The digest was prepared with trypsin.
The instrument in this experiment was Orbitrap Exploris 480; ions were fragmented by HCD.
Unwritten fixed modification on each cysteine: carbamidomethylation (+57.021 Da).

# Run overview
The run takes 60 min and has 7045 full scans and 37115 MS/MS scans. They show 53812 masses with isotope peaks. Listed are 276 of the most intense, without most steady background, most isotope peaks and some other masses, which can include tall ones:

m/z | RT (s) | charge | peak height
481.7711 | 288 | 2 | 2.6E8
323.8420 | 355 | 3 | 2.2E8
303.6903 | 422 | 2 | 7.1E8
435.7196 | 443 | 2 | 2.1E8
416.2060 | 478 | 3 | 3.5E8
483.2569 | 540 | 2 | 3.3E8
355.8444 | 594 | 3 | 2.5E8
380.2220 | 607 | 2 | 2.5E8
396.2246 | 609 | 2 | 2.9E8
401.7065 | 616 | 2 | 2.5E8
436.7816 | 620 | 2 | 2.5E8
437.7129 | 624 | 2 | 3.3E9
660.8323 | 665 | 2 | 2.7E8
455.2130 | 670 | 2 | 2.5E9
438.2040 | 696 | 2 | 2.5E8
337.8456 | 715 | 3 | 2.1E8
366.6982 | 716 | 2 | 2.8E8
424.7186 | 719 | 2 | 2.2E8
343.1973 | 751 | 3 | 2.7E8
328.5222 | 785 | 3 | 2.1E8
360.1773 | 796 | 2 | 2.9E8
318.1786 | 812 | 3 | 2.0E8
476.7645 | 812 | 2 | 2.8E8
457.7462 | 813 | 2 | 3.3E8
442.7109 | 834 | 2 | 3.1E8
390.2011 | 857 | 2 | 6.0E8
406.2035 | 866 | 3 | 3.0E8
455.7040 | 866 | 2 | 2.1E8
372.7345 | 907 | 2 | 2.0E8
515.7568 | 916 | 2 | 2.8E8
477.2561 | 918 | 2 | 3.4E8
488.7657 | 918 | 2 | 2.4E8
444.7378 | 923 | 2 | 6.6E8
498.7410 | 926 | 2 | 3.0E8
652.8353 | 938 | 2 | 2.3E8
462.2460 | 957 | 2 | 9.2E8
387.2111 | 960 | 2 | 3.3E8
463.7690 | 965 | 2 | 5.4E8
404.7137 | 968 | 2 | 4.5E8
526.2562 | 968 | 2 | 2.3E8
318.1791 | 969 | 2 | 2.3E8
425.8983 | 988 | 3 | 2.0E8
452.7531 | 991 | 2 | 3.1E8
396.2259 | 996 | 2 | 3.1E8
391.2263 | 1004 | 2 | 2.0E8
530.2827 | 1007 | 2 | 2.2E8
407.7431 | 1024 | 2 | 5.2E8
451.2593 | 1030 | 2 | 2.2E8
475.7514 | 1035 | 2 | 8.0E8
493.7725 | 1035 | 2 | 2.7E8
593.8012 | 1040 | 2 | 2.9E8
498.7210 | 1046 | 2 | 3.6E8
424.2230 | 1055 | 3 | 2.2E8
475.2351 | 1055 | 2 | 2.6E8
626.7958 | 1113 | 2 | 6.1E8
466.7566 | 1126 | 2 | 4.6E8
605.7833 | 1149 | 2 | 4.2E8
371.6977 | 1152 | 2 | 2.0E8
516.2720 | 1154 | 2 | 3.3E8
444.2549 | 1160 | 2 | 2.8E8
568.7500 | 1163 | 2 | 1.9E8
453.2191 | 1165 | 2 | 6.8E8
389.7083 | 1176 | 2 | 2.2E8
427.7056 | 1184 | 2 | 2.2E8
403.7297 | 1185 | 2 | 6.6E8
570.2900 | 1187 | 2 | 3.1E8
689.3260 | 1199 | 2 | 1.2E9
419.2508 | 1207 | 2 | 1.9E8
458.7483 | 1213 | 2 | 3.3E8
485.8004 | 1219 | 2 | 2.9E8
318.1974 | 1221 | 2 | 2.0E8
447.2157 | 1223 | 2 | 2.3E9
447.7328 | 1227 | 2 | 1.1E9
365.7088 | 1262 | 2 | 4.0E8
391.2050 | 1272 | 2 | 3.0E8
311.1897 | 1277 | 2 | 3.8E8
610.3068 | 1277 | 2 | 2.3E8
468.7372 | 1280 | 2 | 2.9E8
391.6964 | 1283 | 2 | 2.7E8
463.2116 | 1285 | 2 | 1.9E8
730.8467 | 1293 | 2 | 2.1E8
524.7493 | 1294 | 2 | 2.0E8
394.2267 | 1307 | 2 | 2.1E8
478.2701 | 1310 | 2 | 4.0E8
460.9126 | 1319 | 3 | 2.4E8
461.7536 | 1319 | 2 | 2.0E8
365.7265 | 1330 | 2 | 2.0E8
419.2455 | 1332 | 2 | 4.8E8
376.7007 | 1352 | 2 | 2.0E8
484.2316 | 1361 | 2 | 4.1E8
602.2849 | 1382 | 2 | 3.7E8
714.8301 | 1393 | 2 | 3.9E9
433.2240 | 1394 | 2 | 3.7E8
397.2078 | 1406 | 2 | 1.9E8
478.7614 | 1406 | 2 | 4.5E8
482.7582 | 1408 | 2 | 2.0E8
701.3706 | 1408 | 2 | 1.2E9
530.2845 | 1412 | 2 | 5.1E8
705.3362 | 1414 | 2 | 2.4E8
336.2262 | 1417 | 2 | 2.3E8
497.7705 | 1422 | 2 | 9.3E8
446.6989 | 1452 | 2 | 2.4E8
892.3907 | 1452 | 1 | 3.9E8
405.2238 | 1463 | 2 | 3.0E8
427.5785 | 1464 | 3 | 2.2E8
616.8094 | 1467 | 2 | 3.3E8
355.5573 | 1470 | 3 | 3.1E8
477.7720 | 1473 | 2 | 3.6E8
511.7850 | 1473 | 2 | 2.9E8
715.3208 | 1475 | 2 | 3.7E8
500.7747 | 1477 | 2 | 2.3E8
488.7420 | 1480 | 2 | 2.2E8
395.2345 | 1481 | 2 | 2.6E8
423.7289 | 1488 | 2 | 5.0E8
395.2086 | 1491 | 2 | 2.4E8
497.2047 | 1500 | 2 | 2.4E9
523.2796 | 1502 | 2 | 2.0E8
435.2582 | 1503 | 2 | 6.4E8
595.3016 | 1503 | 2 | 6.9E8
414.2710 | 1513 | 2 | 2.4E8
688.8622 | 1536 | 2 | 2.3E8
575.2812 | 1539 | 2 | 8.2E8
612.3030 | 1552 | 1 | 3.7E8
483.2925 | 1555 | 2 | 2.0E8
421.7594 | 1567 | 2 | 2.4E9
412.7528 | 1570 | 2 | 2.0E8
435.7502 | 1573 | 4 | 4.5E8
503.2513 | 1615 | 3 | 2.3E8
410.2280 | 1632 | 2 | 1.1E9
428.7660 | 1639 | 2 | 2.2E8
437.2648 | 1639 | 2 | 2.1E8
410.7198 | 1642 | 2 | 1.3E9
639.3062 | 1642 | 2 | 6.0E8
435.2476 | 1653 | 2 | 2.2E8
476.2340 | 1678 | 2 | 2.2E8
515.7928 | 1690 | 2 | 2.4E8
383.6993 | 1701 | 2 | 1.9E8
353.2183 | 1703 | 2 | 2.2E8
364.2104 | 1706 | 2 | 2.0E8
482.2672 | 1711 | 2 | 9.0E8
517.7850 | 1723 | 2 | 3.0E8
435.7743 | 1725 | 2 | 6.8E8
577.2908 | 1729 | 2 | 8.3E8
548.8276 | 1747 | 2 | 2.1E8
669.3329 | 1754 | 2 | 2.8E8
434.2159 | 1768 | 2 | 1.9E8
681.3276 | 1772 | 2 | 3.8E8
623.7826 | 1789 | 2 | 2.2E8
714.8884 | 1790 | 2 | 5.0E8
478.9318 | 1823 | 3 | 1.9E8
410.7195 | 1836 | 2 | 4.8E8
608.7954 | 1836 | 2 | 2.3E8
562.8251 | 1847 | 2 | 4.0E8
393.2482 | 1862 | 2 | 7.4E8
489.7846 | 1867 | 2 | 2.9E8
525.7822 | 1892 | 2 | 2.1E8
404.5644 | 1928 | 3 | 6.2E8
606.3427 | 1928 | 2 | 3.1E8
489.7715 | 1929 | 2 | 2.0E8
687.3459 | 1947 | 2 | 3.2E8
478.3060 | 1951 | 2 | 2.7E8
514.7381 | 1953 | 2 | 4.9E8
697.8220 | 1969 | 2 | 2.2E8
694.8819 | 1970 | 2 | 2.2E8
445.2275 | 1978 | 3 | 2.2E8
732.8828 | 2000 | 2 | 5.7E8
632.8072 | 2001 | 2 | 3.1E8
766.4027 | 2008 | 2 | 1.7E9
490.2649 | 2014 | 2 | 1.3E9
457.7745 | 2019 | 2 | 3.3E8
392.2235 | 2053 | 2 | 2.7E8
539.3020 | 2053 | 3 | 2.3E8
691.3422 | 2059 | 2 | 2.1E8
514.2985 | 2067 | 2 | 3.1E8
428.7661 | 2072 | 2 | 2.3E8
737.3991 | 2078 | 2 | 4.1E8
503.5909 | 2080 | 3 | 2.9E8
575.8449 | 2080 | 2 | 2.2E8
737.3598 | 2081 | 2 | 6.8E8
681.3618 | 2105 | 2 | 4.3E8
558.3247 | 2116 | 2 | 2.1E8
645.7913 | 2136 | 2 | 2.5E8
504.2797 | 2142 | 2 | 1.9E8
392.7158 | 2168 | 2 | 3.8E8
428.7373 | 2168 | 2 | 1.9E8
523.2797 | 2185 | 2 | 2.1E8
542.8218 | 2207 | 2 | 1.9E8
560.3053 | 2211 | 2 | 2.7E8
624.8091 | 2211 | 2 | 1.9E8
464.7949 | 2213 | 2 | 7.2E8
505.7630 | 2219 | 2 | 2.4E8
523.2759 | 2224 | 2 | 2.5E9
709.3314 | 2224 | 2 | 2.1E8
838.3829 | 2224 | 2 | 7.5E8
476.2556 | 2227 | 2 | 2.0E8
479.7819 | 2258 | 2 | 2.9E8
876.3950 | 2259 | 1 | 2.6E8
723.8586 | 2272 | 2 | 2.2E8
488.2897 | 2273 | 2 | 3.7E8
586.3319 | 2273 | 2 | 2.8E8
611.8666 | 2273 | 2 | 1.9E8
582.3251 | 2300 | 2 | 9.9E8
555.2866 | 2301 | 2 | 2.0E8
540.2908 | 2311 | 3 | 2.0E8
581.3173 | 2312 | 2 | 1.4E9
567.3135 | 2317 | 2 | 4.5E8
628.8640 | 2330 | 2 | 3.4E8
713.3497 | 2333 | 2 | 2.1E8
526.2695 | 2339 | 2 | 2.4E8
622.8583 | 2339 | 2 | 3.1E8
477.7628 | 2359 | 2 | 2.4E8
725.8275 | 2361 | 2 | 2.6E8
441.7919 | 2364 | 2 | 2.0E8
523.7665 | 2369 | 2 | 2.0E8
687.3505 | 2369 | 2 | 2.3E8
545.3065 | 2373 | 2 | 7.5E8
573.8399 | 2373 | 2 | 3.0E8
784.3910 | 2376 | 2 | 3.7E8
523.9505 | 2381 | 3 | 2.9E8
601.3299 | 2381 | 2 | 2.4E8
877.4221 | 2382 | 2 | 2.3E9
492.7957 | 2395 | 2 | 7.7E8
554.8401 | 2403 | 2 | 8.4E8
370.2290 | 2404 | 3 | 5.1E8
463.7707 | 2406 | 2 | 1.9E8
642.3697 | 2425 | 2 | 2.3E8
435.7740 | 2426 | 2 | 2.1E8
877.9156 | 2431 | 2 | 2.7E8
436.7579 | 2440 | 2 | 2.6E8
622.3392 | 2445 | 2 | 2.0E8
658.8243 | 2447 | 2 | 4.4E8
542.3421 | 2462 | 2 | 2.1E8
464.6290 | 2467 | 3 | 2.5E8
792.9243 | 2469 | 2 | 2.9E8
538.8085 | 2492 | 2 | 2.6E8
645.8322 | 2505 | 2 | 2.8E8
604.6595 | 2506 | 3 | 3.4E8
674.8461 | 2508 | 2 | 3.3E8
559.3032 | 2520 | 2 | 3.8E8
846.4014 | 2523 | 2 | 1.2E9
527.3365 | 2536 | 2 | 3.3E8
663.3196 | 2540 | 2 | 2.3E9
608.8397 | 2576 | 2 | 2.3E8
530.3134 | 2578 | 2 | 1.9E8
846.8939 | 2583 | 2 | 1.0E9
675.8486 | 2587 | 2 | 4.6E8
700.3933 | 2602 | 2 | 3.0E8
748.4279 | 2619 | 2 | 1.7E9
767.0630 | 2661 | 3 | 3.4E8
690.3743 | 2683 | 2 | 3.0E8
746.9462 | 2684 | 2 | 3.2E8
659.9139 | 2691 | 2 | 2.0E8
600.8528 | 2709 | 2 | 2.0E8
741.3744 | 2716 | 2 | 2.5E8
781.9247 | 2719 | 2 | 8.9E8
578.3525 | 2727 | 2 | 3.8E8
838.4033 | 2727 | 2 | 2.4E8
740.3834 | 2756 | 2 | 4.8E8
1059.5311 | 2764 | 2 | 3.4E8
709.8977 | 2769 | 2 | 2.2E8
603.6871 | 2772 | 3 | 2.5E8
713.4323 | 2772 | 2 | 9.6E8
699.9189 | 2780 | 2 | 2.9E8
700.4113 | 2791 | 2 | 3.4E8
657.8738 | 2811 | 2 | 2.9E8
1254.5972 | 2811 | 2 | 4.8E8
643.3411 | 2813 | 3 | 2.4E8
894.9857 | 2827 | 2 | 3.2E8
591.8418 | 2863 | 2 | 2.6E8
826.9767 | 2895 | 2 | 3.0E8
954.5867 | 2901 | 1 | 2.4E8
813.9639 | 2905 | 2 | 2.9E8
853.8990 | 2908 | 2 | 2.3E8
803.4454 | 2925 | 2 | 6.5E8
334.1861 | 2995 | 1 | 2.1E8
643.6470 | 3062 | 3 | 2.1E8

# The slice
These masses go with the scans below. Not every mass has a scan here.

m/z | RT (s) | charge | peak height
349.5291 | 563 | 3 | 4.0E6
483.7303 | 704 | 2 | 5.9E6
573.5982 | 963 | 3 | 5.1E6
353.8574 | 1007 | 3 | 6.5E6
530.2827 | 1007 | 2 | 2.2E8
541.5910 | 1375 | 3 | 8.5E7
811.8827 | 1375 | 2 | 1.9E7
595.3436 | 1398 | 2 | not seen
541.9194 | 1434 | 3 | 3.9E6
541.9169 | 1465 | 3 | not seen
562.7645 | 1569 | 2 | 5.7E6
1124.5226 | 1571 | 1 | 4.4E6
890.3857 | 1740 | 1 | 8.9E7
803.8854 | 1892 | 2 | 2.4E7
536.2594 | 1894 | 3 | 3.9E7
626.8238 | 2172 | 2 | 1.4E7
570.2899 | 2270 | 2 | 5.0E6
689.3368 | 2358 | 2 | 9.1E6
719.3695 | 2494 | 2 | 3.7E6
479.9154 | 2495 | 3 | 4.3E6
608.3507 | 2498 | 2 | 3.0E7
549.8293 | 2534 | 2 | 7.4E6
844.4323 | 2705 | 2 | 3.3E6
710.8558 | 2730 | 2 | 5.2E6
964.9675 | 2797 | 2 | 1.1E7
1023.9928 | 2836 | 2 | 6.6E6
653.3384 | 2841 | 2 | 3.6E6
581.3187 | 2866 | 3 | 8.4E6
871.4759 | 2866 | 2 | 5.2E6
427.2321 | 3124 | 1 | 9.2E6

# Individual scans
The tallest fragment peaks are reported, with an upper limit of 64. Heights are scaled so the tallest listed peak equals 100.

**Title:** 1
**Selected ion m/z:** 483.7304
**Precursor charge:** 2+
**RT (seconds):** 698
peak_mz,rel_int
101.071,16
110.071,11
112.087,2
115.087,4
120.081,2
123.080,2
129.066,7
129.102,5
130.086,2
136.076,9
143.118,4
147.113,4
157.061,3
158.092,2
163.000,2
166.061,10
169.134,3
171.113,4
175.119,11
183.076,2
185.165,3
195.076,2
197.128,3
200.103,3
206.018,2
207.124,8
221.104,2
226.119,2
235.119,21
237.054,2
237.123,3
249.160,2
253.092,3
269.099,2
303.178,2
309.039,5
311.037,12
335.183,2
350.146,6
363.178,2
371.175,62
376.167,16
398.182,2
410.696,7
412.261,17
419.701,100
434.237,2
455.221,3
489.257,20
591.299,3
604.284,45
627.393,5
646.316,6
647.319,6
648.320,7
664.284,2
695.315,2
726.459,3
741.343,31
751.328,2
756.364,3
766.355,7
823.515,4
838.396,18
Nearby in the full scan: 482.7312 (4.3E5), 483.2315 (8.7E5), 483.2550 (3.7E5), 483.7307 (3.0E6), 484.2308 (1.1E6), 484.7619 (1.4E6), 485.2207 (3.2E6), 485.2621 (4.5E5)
Possible peptides: no reliable match

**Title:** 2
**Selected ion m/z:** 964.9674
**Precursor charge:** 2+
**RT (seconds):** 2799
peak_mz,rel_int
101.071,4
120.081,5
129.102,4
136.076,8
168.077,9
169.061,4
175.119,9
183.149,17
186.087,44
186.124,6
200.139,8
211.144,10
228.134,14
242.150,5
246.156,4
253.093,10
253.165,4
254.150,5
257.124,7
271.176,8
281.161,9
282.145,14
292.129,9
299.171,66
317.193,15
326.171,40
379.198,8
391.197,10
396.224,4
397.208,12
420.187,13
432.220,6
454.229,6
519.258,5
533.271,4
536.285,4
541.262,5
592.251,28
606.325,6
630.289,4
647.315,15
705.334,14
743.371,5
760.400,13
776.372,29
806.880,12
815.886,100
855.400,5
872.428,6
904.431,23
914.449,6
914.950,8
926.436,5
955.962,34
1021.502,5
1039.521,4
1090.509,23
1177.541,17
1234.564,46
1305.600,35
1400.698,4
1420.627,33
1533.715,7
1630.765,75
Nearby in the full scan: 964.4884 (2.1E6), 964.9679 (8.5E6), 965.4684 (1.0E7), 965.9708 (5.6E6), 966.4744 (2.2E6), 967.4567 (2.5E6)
Possible peptides:
1) QGIPLDAGSWQAICDAAR: almost certain
Peak labels:
101.071 a1
168.077 b2-H2O
169.061 b2-NH3
175.119 y1
183.149 IP-CO internal
186.087 b2
211.144 IP internal
246.156 y2
271.176 a3
281.161 b3-H2O
282.145 b3-NH3
299.171 b3
317.193 y3
326.171 PLD internal
379.198 b4-NH3
396.224 b4
397.208 PLDA internal
432.220 y4
454.229 PLDAG internal
541.262 PLDAGS internal
592.251 y5
606.325 b6-H2O
705.334 y6
776.372 y7
806.880 y15-H2O(2+)
815.886 y15(2+)
872.428 y16(2+)
904.431 y8
955.962 p-H2O(2+)
1090.509 y9
1177.541 y10
1234.564 y11
1305.600 y12
1420.627 y13
1533.715 y14
1630.765 y15

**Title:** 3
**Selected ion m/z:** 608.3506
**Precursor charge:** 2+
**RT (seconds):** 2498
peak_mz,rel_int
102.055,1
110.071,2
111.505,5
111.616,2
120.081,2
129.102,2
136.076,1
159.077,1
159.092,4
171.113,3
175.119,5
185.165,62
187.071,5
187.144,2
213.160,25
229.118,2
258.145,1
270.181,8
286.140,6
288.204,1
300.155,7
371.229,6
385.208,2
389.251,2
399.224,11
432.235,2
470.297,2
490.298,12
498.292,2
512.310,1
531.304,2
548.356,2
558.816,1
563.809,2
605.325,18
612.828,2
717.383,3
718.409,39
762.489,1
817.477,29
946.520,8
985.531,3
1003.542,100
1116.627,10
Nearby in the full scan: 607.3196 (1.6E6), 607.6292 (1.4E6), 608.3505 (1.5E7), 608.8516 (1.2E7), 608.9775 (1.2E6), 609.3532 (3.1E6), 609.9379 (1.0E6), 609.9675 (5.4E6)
Possible peptides:
1) VLGEVLDTTLR: almost certain
Peak labels:
102.055 E immonium
159.077 GE-CO internal
171.113 LG internal
175.119 y1
185.165 a2
187.071 GE internal
213.160 b2
229.118 EV internal
270.181 b3
286.140 GEV internal
288.204 y2
300.155 LGE internal
371.229 a4
389.251 y3
399.224 b4
470.297 a5
490.298 y4
498.292 b5
558.816 y10(2+)
605.325 y5
718.409 y6
817.477 y7
946.520 y8
985.531 y9-H2O
1003.542 y9
1116.627 y10

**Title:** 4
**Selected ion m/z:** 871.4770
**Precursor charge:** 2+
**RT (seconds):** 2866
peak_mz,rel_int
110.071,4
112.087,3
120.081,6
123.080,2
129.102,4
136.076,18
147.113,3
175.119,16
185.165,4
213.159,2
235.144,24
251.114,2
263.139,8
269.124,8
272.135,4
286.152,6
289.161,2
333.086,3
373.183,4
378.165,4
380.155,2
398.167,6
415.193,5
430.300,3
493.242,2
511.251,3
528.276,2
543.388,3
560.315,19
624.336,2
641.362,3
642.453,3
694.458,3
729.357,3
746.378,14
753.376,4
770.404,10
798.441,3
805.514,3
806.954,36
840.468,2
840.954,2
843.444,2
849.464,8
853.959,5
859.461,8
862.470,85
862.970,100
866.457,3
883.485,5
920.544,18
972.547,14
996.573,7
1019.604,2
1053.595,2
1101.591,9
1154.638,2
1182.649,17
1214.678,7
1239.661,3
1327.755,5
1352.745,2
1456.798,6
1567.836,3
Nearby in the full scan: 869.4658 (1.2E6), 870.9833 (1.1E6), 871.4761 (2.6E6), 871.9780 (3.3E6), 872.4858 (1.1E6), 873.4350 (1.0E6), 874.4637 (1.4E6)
Possible peptides:
1) EREILELIGEGLTNR: almost certain
Peak labels:
112.087 R-NH3 immonium
175.119 y1
269.124 b2-NH3
272.135 y2-NH3
286.152 b2
289.161 y2
373.183 y3-NH3
398.167 b3-NH3
415.193 b3
511.251 b4-NH3
528.276 b4
560.315 y5
624.336 b5-NH3
641.362 b5
729.357 y7-NH3
746.378 y7
753.376 b6-NH3
770.404 b6
798.441 y14-NH3(2+)
806.954 y14(2+)
859.461 y8
862.470 p-H2O(2+)
862.970 p-NH3(2+)
866.457 b7-NH3
883.485 b7
972.547 y9
996.573 b8
1053.595 b9
1101.591 y10
1214.678 y11
1239.661 b11
1327.755 y12
1352.745 b12
1456.798 y13
1567.836 b14

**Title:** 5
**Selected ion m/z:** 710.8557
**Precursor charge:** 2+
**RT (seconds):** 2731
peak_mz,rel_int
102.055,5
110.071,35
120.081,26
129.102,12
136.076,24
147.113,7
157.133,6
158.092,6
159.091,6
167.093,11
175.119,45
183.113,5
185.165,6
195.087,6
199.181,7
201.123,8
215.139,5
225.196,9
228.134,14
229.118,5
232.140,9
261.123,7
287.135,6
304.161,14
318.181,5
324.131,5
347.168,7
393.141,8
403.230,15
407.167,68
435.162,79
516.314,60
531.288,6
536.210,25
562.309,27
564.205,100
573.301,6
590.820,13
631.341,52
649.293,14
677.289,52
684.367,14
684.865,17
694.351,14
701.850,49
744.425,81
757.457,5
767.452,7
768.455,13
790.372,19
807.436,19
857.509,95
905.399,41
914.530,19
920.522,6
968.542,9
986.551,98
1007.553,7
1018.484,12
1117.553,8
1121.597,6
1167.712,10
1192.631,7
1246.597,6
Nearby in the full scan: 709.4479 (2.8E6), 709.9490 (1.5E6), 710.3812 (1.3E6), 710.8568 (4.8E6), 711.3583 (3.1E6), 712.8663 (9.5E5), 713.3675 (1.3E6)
Possible peptides:
1) [Gln->pyro-Glu]-QEGHELLDLVER: almost certain
Peak labels:
102.055 E immonium
110.071 H immonium
158.092 y1-NH3
167.093 GH-CO internal
175.119 y1
195.087 GH internal
201.123 LD-CO internal
229.118 LD internal
287.135 y2-NH3
304.161 y2
324.131 EGH internal
403.230 y3
407.167 a4
435.162 b4
516.314 y4
536.210 a5
562.309 y9(2+)
564.205 b5
590.820 y10(2+)
631.341 y5
649.293 a6
677.289 b6
701.850 p-H2O(2+)
744.425 y6
790.372 b7
857.509 y7
905.399 b8
968.542 y8-H2O
986.551 y8
1018.484 b9
1117.553 b10
1246.597 b11

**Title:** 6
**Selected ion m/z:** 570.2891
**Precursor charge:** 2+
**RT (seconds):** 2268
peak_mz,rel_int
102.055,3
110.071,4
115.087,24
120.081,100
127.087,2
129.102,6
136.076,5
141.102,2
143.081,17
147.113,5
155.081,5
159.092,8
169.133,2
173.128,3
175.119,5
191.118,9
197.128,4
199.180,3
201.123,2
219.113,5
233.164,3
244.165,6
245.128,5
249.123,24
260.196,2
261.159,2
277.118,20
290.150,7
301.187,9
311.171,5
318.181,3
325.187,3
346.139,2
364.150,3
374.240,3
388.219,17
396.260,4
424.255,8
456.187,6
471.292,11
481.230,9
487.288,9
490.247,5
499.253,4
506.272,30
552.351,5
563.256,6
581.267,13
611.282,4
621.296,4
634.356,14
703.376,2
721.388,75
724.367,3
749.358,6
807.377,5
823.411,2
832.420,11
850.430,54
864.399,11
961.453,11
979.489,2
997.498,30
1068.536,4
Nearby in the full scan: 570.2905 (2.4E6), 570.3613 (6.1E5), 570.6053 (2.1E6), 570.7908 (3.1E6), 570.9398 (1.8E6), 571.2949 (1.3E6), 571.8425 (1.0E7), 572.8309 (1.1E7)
Possible peptides:
1) AAFESFVSGPK: almost certain
Peak labels:
102.055 E immonium
115.087 a2
120.081 F immonium
127.087 GP-CO internal
129.102 y1-H2O
143.081 b2
147.113 y1
155.081 GP internal
191.118 AF-CO internal
219.113 AF internal
244.165 y2
249.123 FE-CO internal
277.118 FE internal
290.150 b3
301.187 y3
346.139 FES-H2O internal
364.150 FES internal
388.219 y4
487.288 y5
490.247 y9-H2O(2+)
499.253 y9(2+)
634.356 y6
703.376 y7-H2O
721.388 y7
832.420 y8-H2O
850.430 y8
979.489 y9-H2O
997.498 y9
1068.536 y10

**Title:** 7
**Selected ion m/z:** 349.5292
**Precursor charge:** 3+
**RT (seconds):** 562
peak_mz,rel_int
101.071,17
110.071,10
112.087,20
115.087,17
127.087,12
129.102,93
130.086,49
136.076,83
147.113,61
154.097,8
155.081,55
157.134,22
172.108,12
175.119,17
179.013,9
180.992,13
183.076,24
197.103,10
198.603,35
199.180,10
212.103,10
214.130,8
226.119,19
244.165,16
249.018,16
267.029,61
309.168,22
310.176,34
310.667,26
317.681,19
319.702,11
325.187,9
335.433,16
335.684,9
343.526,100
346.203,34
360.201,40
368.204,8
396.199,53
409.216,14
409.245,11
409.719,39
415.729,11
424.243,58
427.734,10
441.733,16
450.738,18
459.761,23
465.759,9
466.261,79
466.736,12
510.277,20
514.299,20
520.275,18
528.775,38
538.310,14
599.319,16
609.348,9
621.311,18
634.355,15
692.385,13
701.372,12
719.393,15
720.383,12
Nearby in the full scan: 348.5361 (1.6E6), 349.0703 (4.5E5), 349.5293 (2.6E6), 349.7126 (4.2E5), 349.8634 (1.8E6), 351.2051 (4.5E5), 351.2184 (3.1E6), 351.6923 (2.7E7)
Possible peptides:
1) QAGRPQVYK: almost certain
Peak labels:
101.071 a1
112.087 R-NH3 immonium
129.102 y1-H2O
130.086 y1-NH3
136.076 Y immonium
147.113 y1
172.108 a2
183.076 b2-NH3
198.603 b4-NH3(2+)
214.130 GR internal
226.119 PQ internal
309.168 y5-NH3(2+)
310.176 y2
310.667 b6-H2O(2+)
317.681 y5(2+)
325.187 PQV internal
343.526 p-H2O(3+)
360.201 b7-H2O(2+)
396.199 b4-NH3
409.245 y3
415.729 y7-NH3(2+)
424.243 y7(2+)
441.733 b8-H2O(2+)
450.738 b8(2+)
459.761 y8(2+)
510.277 b5
520.275 y4-NH3
621.311 b6-NH3
634.355 y5
719.393 b7-H2O
720.383 b7-NH3

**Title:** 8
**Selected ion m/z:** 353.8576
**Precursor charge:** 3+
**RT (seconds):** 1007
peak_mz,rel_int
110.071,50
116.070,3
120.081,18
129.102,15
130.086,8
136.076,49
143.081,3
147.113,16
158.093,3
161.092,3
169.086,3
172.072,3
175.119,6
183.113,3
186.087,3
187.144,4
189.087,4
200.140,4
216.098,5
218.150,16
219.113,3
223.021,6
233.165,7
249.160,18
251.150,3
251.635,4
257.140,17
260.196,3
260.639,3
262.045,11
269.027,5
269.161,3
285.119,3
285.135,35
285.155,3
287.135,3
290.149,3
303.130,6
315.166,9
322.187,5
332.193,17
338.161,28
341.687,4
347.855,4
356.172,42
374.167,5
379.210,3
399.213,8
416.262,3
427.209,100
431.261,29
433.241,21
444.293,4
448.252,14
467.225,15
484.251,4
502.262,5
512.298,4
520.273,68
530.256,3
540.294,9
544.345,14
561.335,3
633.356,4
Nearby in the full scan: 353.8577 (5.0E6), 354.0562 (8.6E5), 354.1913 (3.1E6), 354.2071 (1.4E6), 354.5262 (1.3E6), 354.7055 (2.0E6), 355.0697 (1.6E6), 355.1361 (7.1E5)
Possible peptides:
1) HFAALSTNAK: almost certain
Peak labels:
110.071 H immonium
120.081 F immonium
129.102 y1-H2O
130.086 y1-NH3
143.081 AA internal
147.113 y1
158.093 NA-CO internal
161.092 ST-CO internal
186.087 NA internal
189.087 ST internal
200.140 y2-H2O
216.098 TN internal
218.150 y2
219.113 FA internal
251.635 y5-H2O(2+)
257.140 a2
260.639 y5(2+)
285.119 STN-H2O internal
285.135 b2
287.135 TNA internal
290.149 FAA internal
303.130 STN internal
315.166 y3-NH3
332.193 y3
338.161 b3-H2O
347.855 p-H2O(3+)
356.172 b3
374.167 STNA internal
379.210 y8-H2O(2+)
399.213 a4
427.209 b4
433.241 y4
502.262 y5-H2O
512.298 a5
520.273 y5
540.294 b5
633.356 y6

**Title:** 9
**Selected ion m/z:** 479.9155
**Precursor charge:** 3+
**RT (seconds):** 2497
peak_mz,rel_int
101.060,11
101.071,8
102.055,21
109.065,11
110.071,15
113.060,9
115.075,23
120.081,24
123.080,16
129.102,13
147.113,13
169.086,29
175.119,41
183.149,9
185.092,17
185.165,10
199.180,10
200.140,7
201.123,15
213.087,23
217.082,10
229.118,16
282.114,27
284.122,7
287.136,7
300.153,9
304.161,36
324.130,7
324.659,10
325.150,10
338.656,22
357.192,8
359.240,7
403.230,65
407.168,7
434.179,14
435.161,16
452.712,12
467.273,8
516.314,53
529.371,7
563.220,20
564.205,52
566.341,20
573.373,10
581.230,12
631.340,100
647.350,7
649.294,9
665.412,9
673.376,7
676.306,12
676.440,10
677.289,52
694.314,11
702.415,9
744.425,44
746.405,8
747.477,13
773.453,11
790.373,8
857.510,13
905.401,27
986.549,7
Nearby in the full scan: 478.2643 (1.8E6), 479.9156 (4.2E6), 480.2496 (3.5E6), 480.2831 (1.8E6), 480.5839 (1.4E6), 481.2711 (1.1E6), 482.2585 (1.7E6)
Against scan 5, the neutral mass is about 17.03 Da heavier. Shared peaks include that scan's y1, y2, y3, y4, y5, y6, y7 and y8. Moved by the same mass: that scan's b5 to 581.230, b6 to 694.314.
Possible peptides:
1) QEGHELLDLVER: almost certain
Peak labels:
101.071 a1
102.055 E immonium
110.071 H immonium
175.119 y1
201.123 LD-CO internal
229.118 LD internal
282.114 b5-H2O(2+)
287.136 a3
304.161 y2
324.130 EGH internal
338.656 b6-H2O(2+)
403.230 y3
434.179 b4-H2O
435.161 b4-NH3
452.712 b8-H2O(2+)
516.314 y4
563.220 b5-H2O
564.205 b5-NH3
581.230 b5
631.340 y5
676.306 b6-H2O
677.289 b6-NH3
694.314 b6
744.425 y6
790.373 b7-NH3
857.510 y7
905.401 b8-NH3
986.549 y8

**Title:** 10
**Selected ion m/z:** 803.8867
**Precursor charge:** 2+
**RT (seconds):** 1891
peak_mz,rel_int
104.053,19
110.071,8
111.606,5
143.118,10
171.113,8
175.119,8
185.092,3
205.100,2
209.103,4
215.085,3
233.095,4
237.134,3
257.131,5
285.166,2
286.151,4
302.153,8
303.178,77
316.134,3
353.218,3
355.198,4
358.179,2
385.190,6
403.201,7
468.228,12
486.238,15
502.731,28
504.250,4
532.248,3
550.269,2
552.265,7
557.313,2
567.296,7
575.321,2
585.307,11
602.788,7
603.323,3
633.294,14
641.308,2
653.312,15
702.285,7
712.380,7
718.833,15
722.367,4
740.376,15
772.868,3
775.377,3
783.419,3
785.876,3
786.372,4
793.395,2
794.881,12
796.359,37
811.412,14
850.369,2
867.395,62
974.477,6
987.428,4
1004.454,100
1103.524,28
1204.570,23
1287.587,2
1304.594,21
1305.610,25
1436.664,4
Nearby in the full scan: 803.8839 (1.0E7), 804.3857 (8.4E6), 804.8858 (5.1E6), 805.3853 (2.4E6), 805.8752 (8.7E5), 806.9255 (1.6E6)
Possible peptides:
1) GLMTTVHAYTNDQR: almost certain
Peak labels:
104.053 M immonium
110.071 H immonium
143.118 a2
171.113 b2
175.119 y1
205.100 MT-CO internal
209.103 HA internal
215.085 MT-H2O internal
233.095 MT internal
237.134 VH internal
285.166 y2-H2O
286.151 y2-NH3
302.153 b3
303.178 y2
385.190 b4-H2O
403.201 b4
486.238 b5-H2O
502.731 y8(2+)
504.250 b5
532.248 y4
552.265 y9(2+)
585.307 b6-H2O
602.788 y10(2+)
633.294 y5
653.312 y11(2+)
712.380 a7
718.833 y12(2+)
722.367 b7-H2O
740.376 b7
775.377 y13(2+)
783.419 a8
793.395 b8-H2O
794.881 p-H2O(2+)
796.359 y6
811.412 b8
850.369 y7-NH3
867.395 y7
974.477 b9
987.428 y8-NH3
1004.454 y8
1103.524 y9
1204.570 y10
1304.594 b12
1305.610 y11
1436.664 y12

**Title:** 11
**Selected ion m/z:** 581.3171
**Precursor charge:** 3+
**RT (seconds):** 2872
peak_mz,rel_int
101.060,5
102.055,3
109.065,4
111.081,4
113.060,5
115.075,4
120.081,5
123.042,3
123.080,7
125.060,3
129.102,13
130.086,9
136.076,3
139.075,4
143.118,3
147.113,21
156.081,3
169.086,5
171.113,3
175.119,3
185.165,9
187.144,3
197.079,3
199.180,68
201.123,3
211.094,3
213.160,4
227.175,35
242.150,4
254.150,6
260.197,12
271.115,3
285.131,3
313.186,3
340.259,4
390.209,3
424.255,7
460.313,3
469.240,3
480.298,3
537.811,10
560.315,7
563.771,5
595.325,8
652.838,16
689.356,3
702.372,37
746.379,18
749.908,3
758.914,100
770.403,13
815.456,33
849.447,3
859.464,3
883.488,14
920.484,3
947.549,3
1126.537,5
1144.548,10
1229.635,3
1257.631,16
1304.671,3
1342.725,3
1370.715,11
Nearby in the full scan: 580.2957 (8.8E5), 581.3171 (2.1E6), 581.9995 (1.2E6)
The same neutral mass as scan 4, at another charge and at about the same time. The peaks in common include that scan's b6, b7, y1, y5, y7 and y8.
Possible peptides:
1) EREILELIGEGLTNR: highly likely
Peak labels:
102.055 a1
175.119 y1
390.209 y3
560.315 y5
689.356 y6
746.379 y7
770.403 b6
859.464 y8
883.488 b7
Probable second peptide in the scan: ILLVDDDRELTSLLK [z=3] - y1 147.113, b2 227.175, y2 260.197, b3 340.259, y4 460.313, y11 1304.671, b12 1370.715

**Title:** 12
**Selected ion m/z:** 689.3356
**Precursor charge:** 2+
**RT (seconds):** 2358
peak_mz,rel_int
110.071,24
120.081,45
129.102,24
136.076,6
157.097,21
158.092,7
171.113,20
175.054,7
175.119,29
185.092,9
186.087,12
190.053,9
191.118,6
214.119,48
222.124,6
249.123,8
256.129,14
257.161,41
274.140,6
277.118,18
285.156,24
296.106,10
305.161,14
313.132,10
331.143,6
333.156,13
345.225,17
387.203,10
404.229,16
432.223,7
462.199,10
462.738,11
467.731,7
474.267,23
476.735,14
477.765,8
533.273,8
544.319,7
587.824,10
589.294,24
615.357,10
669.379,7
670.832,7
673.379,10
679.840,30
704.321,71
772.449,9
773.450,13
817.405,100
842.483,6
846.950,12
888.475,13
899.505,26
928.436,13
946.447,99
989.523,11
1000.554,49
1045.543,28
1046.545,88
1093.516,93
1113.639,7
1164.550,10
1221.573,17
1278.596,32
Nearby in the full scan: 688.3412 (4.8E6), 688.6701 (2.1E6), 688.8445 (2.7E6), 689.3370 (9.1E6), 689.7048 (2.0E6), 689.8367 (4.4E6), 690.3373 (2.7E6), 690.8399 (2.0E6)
Possible peptides:
1) VGGAFEIDDEGIR: almost certain
Peak labels:
120.081 F immonium
129.102 a2
157.097 b2
158.092 y1-NH3
171.113 GI internal
175.119 y1
186.087 GGA internal
214.119 b3
249.123 FE-CO internal
257.161 a4
277.118 FE internal
285.156 b4
333.156 GGAF internal
345.225 y3
404.229 a5
432.223 b5
474.267 y4
589.294 y5
704.321 y6
817.405 y7
928.436 y8-H2O
946.447 y8
1093.516 y9
1164.550 y10
1221.573 y11
1278.596 y12

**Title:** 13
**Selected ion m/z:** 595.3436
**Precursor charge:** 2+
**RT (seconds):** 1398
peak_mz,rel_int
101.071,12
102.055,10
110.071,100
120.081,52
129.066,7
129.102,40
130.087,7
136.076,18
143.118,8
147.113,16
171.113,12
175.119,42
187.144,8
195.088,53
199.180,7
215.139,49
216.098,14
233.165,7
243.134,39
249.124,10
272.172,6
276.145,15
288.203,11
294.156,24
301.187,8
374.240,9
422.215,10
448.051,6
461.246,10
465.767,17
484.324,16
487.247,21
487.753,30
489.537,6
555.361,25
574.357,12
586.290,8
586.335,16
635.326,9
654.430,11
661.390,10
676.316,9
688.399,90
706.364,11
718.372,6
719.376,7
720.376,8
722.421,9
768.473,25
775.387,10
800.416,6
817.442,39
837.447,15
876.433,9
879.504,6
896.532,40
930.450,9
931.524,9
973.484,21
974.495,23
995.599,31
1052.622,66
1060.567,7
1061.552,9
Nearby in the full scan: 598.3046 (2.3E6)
Possible peptides:
1) HGVQNVAPLVR: almost certain
Peak labels:
101.071 Q immonium
110.071 H immonium
175.119 y1
195.088 b2
276.145 b3-H2O
294.156 b3
422.215 b4
484.324 y4
555.361 y5
586.335 p-H2O(2+)
635.326 b6
654.430 y6
706.364 b7
768.473 y7
879.504 y8-NH3
896.532 y8
995.599 y9
1052.622 y10

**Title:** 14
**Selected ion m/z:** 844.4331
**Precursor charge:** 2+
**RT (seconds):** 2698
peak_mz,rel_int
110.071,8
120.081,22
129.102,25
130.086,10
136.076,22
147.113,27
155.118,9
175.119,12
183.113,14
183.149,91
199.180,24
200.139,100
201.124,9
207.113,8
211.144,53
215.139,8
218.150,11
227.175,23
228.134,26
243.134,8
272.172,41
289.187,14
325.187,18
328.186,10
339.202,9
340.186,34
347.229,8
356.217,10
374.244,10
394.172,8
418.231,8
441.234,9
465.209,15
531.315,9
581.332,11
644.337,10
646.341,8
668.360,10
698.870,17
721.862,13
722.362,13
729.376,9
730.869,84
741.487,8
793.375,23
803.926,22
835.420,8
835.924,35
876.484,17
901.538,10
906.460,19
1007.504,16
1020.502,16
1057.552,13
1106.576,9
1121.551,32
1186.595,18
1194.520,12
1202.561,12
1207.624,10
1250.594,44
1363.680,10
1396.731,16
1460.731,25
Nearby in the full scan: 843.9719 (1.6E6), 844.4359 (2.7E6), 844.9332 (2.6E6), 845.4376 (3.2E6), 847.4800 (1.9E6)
Possible peptides:
1) NLPIETNIM[Oxidation]DLEAAK: almost certain
Peak labels:
129.102 y1-H2O
130.086 y1-NH3
147.113 y1
183.149 LP-CO internal
200.139 a2
201.124 y2-NH3
211.144 LP internal
215.139 IE-CO internal
218.150 y2
228.134 b2
243.134 IE internal
289.187 y3
325.187 b3
340.186 PIE internal
418.231 y4
441.234 PIET internal
531.315 y5
646.341 y6
668.360 b6
698.870 y13-CH4SO(2+)
721.862 y13-H2O(2+)
722.362 y13-NH3(2+)
729.376 y7-CH4SO
730.869 y13(2+)
793.375 y7
835.420 p-H2O(2+)
835.924 p-NH3(2+)
906.460 y8
1020.502 y9
1057.552 y10-CH4SO
1121.551 y10
1186.595 y11-CH4SO
1250.594 y11
1363.680 y12
1396.731 y13-CH4SO
1460.731 y13

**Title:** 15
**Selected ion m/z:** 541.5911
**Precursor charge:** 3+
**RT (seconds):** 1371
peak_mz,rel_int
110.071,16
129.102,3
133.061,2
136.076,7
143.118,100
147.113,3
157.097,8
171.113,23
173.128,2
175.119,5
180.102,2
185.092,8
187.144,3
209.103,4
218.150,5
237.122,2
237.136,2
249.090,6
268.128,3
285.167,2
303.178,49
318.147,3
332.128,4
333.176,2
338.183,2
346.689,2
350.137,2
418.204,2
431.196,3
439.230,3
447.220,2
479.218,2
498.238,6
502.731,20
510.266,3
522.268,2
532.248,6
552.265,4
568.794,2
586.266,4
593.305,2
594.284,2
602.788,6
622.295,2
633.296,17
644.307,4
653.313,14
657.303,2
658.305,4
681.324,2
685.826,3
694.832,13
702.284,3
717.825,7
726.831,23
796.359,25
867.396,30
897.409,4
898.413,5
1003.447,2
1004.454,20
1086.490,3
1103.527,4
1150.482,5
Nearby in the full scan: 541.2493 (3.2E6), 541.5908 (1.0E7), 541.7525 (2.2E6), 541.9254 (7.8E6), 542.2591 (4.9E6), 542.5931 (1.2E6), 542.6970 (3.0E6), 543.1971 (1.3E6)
Against scan 10, this peptide measures about 15.99 Da heavier. Shared peaks include scan 10's y6, y7, y8, y8(2+), y9, y9(2+), y10(2+) and y11(2+). Shifted by that mass, divided by the ion's charge: scan 10's b3 to 318.147, y12(2+) to 726.831.
Possible peptides:
1) GLM[Oxidation]TTVHAYTNDQR: almost certain
Peak labels:
110.071 H immonium
136.076 Y immonium
143.118 a2
171.113 b2
175.119 y1
209.103 HA internal
237.136 VH internal
249.090 M[Oxidation]T internal
285.167 y2-H2O
303.178 y2
318.147 b3
332.128 M[Oxidation]TT-H2O internal
338.183 TVH internal
350.137 M[Oxidation]TT internal
418.204 y3
439.230 TTVH internal
502.731 y8(2+)
532.248 y4
552.265 y9(2+)
594.284 b11-H2O(2+)
602.788 y10(2+)
633.296 y5
644.307 y11-H2O(2+)
653.313 y11(2+)
694.832 y12-CH4SO(2+)
717.825 y12-H2O(2+)
726.831 y12(2+)
796.359 y6
867.396 y7
1004.454 y8
1086.490 y9-NH3
1103.527 y9

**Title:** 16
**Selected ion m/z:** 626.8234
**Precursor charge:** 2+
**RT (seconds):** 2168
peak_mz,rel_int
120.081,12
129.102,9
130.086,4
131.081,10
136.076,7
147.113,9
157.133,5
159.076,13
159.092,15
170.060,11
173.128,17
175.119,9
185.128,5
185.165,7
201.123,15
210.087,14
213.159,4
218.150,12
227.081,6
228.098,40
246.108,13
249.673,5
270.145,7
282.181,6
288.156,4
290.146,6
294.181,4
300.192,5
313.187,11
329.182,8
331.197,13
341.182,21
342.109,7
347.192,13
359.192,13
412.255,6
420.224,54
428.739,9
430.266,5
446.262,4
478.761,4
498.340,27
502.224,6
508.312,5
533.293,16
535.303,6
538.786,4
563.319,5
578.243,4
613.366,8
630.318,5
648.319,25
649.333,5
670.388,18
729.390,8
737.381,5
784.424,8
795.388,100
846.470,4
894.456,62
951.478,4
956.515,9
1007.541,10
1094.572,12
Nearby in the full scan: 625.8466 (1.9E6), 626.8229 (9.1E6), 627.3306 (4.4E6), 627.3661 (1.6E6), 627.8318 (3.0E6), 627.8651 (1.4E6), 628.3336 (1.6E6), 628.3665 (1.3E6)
Possible peptides:
1) ASSLVFDSVEAK: almost certain
Peak labels:
120.081 F immonium
129.102 y1-H2O
130.086 y1-NH3
131.081 a2
147.113 y1
159.076 b2
185.165 LV-CO internal
201.123 y2-NH3
213.159 LV internal
218.150 y2
228.098 b3-H2O
246.108 b3
270.145 SSL-H2O internal
282.181 SLV-H2O internal
288.156 SSL internal
300.192 SLV internal
329.182 y3-H2O
331.197 a4
341.182 b4-H2O
347.192 y3
359.192 b4
446.262 y4
533.293 y5
538.786 y10-H2O(2+)
648.319 y6
795.388 y7
894.456 y8
1007.541 y9
1094.572 y10

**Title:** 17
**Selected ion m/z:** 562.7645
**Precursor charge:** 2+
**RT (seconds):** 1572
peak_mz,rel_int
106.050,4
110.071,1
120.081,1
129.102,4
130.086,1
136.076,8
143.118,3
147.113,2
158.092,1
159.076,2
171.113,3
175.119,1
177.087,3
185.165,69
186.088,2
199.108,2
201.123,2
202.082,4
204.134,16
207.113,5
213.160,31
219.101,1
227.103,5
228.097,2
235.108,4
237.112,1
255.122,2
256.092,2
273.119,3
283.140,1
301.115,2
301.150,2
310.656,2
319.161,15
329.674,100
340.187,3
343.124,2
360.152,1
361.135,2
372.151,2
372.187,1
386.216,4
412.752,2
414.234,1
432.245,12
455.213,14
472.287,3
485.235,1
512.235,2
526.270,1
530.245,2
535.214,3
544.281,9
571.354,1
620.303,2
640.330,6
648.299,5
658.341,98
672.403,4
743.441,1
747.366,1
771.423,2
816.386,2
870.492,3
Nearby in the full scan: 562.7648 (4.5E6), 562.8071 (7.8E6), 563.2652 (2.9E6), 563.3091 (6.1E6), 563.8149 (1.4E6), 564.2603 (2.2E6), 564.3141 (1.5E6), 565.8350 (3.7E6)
Possible peptides:
1) YAGQDIVSNAS: highly likely
Peak labels:
106.050 y1
136.076 Y immonium
159.076 y2-H2O
177.087 y2
207.113 a2
235.108 b2
273.119 y3-H2O
360.152 y4-H2O
361.135 y4-NH3
535.214 b5
620.303 a6
648.299 b6
747.366 b7
816.386 b8-H2O

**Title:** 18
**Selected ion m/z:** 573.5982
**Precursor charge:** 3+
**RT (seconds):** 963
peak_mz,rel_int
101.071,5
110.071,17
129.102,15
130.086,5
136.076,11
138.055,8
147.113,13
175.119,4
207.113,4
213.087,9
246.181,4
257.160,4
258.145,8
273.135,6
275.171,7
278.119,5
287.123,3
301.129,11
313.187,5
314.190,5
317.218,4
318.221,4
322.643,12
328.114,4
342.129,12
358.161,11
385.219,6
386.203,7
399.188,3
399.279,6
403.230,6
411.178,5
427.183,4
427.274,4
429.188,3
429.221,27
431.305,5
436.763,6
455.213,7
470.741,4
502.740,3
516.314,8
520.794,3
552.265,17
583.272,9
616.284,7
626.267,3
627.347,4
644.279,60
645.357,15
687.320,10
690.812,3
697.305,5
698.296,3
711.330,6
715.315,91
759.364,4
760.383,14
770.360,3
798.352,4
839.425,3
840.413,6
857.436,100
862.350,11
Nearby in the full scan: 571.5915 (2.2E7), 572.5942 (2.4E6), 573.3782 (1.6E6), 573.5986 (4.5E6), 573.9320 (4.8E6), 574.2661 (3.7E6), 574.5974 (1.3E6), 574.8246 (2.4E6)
Possible peptides:
1) HYQSGAAM[Oxidation]PDELQQK: almost certain
Peak labels:
101.071 Q immonium
110.071 H immonium
129.102 y1-H2O
130.086 y1-NH3
136.076 Y immonium
147.113 y1
213.087 PD internal
257.160 y2-H2O
258.145 y2-NH3
273.135 a2
275.171 y2
278.119 b5-H2O(2+)
287.123 b5(2+)
301.129 b2
322.643 b6(2+)
342.129 PDE internal
358.161 b7(2+)
385.219 y3-H2O
386.203 y3-NH3
403.230 y3
411.178 b3-H2O
429.188 b3
429.221 y7(2+)
455.213 PDEL internal
470.741 y8-CH4SO(2+)
502.740 y8(2+)
516.314 y4
552.265 p-CH4SO(3+)
583.272 PDELQ internal
616.284 a6
626.267 b6-H2O
627.347 y5-H2O
644.279 b6
645.357 y5
687.320 a7
697.305 b7-H2O
698.296 b7-NH3
711.330 PDELQQ internal
715.315 b7
760.383 y6
798.352 b8-CH4SO
839.425 y7-H2O
840.413 y7-NH3
857.436 y7
862.350 b8

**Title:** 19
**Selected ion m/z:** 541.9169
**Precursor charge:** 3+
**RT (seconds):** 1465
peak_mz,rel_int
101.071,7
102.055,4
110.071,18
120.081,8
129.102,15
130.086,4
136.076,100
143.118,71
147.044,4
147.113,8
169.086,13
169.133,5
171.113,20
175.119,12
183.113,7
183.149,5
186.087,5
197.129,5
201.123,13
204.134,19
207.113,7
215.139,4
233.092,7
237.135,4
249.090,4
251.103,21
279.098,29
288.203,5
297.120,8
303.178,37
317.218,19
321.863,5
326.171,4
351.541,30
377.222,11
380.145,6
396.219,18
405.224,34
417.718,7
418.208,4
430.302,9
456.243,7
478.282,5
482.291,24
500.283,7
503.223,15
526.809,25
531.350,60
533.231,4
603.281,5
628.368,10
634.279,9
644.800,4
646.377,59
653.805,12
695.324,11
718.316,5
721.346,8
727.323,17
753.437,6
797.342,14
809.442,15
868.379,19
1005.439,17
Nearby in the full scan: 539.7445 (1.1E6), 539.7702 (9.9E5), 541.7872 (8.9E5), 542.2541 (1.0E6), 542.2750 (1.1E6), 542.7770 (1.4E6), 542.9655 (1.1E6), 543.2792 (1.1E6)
Against scan 15, this peptide measures about 0.98 Da heavier. The peaks in common include that scan's b2, y1, y2 and y3. Moved by the same mass: scan 15's y4 to 533.231, y5 to 634.279, y6 to 797.342, y7 to 868.379, y8 to 1005.439.
Possible peptides:
1) GLM[Oxidation]TTVHAYTN[Deamidated]DQR: almost certain
Peak labels:
101.071 Q immonium
110.071 H immonium
136.076 Y immonium
143.118 a2
171.113 b2
175.119 y1
303.178 y2
380.145 YTN[Deamidated] internal
418.208 y3
456.243 b5-CH4SO
503.223 y8(2+)
533.231 y4
603.281 y10(2+)
634.279 y5
644.800 y11-H2O(2+)
653.805 y11(2+)
695.324 y12-CH4SO(2+)
718.316 y12-H2O(2+)
727.323 y12(2+)
797.342 y6
868.379 y7
1005.439 y8

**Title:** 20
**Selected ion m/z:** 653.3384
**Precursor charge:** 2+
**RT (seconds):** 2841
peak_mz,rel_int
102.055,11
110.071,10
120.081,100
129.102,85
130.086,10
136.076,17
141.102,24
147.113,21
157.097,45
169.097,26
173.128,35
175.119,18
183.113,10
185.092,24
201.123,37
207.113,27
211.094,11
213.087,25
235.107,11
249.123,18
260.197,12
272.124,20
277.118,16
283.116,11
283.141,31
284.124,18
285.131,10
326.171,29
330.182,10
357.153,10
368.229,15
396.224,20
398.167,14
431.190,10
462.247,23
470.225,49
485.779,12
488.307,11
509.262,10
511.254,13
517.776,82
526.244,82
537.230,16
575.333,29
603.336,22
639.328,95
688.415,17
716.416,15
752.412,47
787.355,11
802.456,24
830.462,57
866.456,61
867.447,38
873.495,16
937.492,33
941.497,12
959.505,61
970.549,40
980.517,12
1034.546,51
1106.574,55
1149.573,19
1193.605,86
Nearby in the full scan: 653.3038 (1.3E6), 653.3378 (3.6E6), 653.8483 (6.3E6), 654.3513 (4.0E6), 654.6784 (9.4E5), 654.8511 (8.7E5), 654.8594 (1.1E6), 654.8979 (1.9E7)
Possible peptides:
1) GVDPANLLGM[Oxidation]FR: highly likely
Peak labels:
120.081 F immonium
129.102 a2
141.102 PA-CO internal
157.097 b2
169.097 PA internal
175.119 y1
185.092 DP-CO internal
213.087 DP internal
272.124 b3
283.141 PAN internal
284.124 DPA internal
396.224 PANL internal
398.167 DPAN internal
462.247 y4-CH4SO
485.779 y9-CH4SO(2+)
509.262 y9-NH3(2+)
517.776 y9(2+)
526.244 y4
537.230 b6-NH3
575.333 y5-CH4SO
639.328 y5
688.415 y6-CH4SO
752.412 y6
802.456 y7-CH4SO
866.456 y7
873.495 y8-CH4SO
937.492 y8
970.549 y9-CH4SO
1034.546 y9
1149.573 y10
Probable second peptide in the scan: ISFENLDEVLK [z=2] - y1 147.113, b2 201.123, y2 260.197, y4 488.307, y5 603.336, y6 716.416, y7 830.462, y8 959.505, y9 1106.574, y10 1193.605

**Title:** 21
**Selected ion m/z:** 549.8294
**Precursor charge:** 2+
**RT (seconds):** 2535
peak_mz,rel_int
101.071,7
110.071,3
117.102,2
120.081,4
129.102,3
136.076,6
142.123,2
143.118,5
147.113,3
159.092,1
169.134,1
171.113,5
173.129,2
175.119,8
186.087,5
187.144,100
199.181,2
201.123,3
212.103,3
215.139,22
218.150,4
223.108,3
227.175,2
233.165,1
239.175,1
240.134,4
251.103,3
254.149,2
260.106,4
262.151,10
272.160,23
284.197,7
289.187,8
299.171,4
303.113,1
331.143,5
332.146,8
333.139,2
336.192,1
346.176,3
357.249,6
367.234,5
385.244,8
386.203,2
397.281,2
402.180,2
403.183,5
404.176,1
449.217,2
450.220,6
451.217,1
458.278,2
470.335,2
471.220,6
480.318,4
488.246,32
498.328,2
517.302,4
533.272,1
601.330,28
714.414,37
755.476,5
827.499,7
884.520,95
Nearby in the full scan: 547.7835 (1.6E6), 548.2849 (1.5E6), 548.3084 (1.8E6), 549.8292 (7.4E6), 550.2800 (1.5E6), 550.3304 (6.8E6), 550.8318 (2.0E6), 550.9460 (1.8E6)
Possible peptides:
1) TIGLLLPESR: almost certain
Peak labels:
143.118 IG-CO internal
171.113 IG internal
175.119 y1
187.144 a2
199.181 LL-CO internal
215.139 b2
227.175 LL internal
254.149 b3-H2O
262.151 y2
272.160 b3
284.197 IGL internal
357.249 a4
367.234 b4-H2O
385.244 b4
397.281 IGLL internal
470.335 a5
471.220 y4-NH3
480.318 b5-H2O
488.246 y4
498.328 b5
601.330 y5
714.414 y6
827.499 y7
884.520 y8

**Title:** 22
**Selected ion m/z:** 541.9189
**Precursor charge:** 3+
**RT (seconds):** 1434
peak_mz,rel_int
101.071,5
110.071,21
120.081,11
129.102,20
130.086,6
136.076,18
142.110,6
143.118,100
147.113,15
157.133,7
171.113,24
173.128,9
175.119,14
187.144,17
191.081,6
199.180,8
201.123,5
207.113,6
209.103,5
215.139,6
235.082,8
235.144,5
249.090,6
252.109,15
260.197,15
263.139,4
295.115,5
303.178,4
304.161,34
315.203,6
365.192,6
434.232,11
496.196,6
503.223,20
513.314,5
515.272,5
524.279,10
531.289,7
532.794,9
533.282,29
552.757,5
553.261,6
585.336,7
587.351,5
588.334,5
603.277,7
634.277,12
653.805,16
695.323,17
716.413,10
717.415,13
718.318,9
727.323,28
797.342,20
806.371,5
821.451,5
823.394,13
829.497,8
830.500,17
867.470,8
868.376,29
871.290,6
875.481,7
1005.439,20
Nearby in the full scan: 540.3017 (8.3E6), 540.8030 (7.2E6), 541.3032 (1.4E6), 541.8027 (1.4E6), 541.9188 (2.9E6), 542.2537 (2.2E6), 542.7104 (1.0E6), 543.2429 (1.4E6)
The same precursor as scan 19. A modification may sit on another residue here, which would move the fragments between the two sites. The peaks in common include scan 19's y1, y5, y6, y7, y8, y8(2+), y11(2+) and y12(2+).
Possible peptides:
1) GLM[Oxidation]TTVHAYTNDQ[Deamidated]R: more likely than not
2) GLM[Oxidation]TTVHAYTN[Deamidated]DQR: less likely
Localization is not certain.
Peak labels, assuming the first:
110.071 H immonium
136.076 Y immonium
143.118 a2
171.113 b2
173.128 TV-CO internal
175.119 y1
201.123 TV internal
209.103 HA internal
249.090 M[Oxidation]T internal
304.161 y2
503.223 y8(2+)
552.757 y9(2+)
553.261 y9(2+)+i
634.277 y5
653.805 y11(2+)
695.323 y12-CH4SO(2+)
718.318 y12-H2O(2+)
727.323 y12(2+)
797.342 y6
868.376 y7
1005.439 y8

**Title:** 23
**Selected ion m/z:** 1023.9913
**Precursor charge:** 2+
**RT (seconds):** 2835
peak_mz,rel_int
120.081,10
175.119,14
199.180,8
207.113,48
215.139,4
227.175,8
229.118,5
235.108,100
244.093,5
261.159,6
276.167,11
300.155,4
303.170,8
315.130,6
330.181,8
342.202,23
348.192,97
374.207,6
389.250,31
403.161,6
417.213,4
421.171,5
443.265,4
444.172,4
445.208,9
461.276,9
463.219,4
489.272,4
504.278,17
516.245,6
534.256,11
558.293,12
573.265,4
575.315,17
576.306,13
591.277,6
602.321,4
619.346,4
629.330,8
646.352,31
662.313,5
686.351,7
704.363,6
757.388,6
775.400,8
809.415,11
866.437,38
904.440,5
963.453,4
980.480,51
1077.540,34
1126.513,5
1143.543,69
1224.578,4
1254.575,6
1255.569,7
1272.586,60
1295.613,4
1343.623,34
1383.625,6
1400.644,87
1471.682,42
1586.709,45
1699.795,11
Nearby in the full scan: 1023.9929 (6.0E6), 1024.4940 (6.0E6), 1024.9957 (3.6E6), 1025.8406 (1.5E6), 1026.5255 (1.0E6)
Possible peptides:
1) SFLLDAGAEYNGYAADLTR: almost certain
Peak labels:
120.081 F immonium
175.119 y1
199.180 LL-CO internal
207.113 a2
215.139 LT internal
227.175 LL internal
229.118 LD internal
235.108 b2
244.093 DAG internal
261.159 FL internal
276.167 y2
300.155 LDA internal
315.130 DAGA internal
330.181 b3-H2O
342.202 LLD internal
348.192 b3
389.250 y3
421.171 GAEY internal
443.265 b4-H2O
461.276 b4
489.272 FLLD internal
504.278 y4
558.293 b5-H2O
575.315 y5
576.306 b5
629.330 b6-H2O
646.352 y6
686.351 b7-H2O
704.363 b7
757.388 b8-H2O
775.400 b8
809.415 y7
866.437 y8
904.440 b9
963.453 y9-NH3
980.480 y9
1126.513 y10-NH3
1143.543 y10
1254.575 y11-H2O
1255.569 y11-NH3
1272.586 y11
1343.623 y12
1383.625 b13-H2O
1400.644 y13
1471.682 y14
1586.709 y15
1699.795 y16

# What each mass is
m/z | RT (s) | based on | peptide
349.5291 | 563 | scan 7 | QAGRPQVYK
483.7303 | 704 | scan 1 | unknown
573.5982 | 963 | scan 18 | HYQSGAAM[Oxidation]PDELQQK
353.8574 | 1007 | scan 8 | HFAALSTNAK
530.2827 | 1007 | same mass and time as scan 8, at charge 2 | HFAALSTNAK
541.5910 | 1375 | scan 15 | GLM[Oxidation]TTVHAYTNDQR
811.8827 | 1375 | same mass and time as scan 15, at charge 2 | GLM[Oxidation]TTVHAYTNDQR
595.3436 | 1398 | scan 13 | HGVQNVAPLVR
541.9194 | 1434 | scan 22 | GLM[Oxidation]TTVHAYTNDQ[Deamidated]R (site uncertain)
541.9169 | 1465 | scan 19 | GLM[Oxidation]TTVHAYTN[Deamidated]DQR
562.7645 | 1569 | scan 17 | YAGQDIVSNAS
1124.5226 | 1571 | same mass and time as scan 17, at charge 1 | YAGQDIVSNAS
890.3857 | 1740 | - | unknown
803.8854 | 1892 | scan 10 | GLMTTVHAYTNDQR
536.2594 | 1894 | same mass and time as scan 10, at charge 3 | GLMTTVHAYTNDQR
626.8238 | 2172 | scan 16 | ASSLVFDSVEAK
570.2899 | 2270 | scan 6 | AAFESFVSGPK
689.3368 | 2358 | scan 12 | VGGAFEIDDEGIR
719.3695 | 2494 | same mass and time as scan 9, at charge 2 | QEGHELLDLVER
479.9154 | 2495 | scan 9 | QEGHELLDLVER
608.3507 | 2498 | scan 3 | VLGEVLDTTLR
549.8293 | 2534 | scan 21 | TIGLLLPESR
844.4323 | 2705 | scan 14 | NLPIETNIM[Oxidation]DLEAAK
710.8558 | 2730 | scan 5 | [Gln->pyro-Glu]-QEGHELLDLVER
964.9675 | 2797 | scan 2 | QGIPLDAGSWQAICDAAR
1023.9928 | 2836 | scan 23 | SFLLDAGAEYNGYAADLTR
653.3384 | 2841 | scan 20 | GVDPANLLGM[Oxidation]FR
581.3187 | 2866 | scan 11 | EREILELIGEGLTNR
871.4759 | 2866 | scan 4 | EREILELIGEGLTNR
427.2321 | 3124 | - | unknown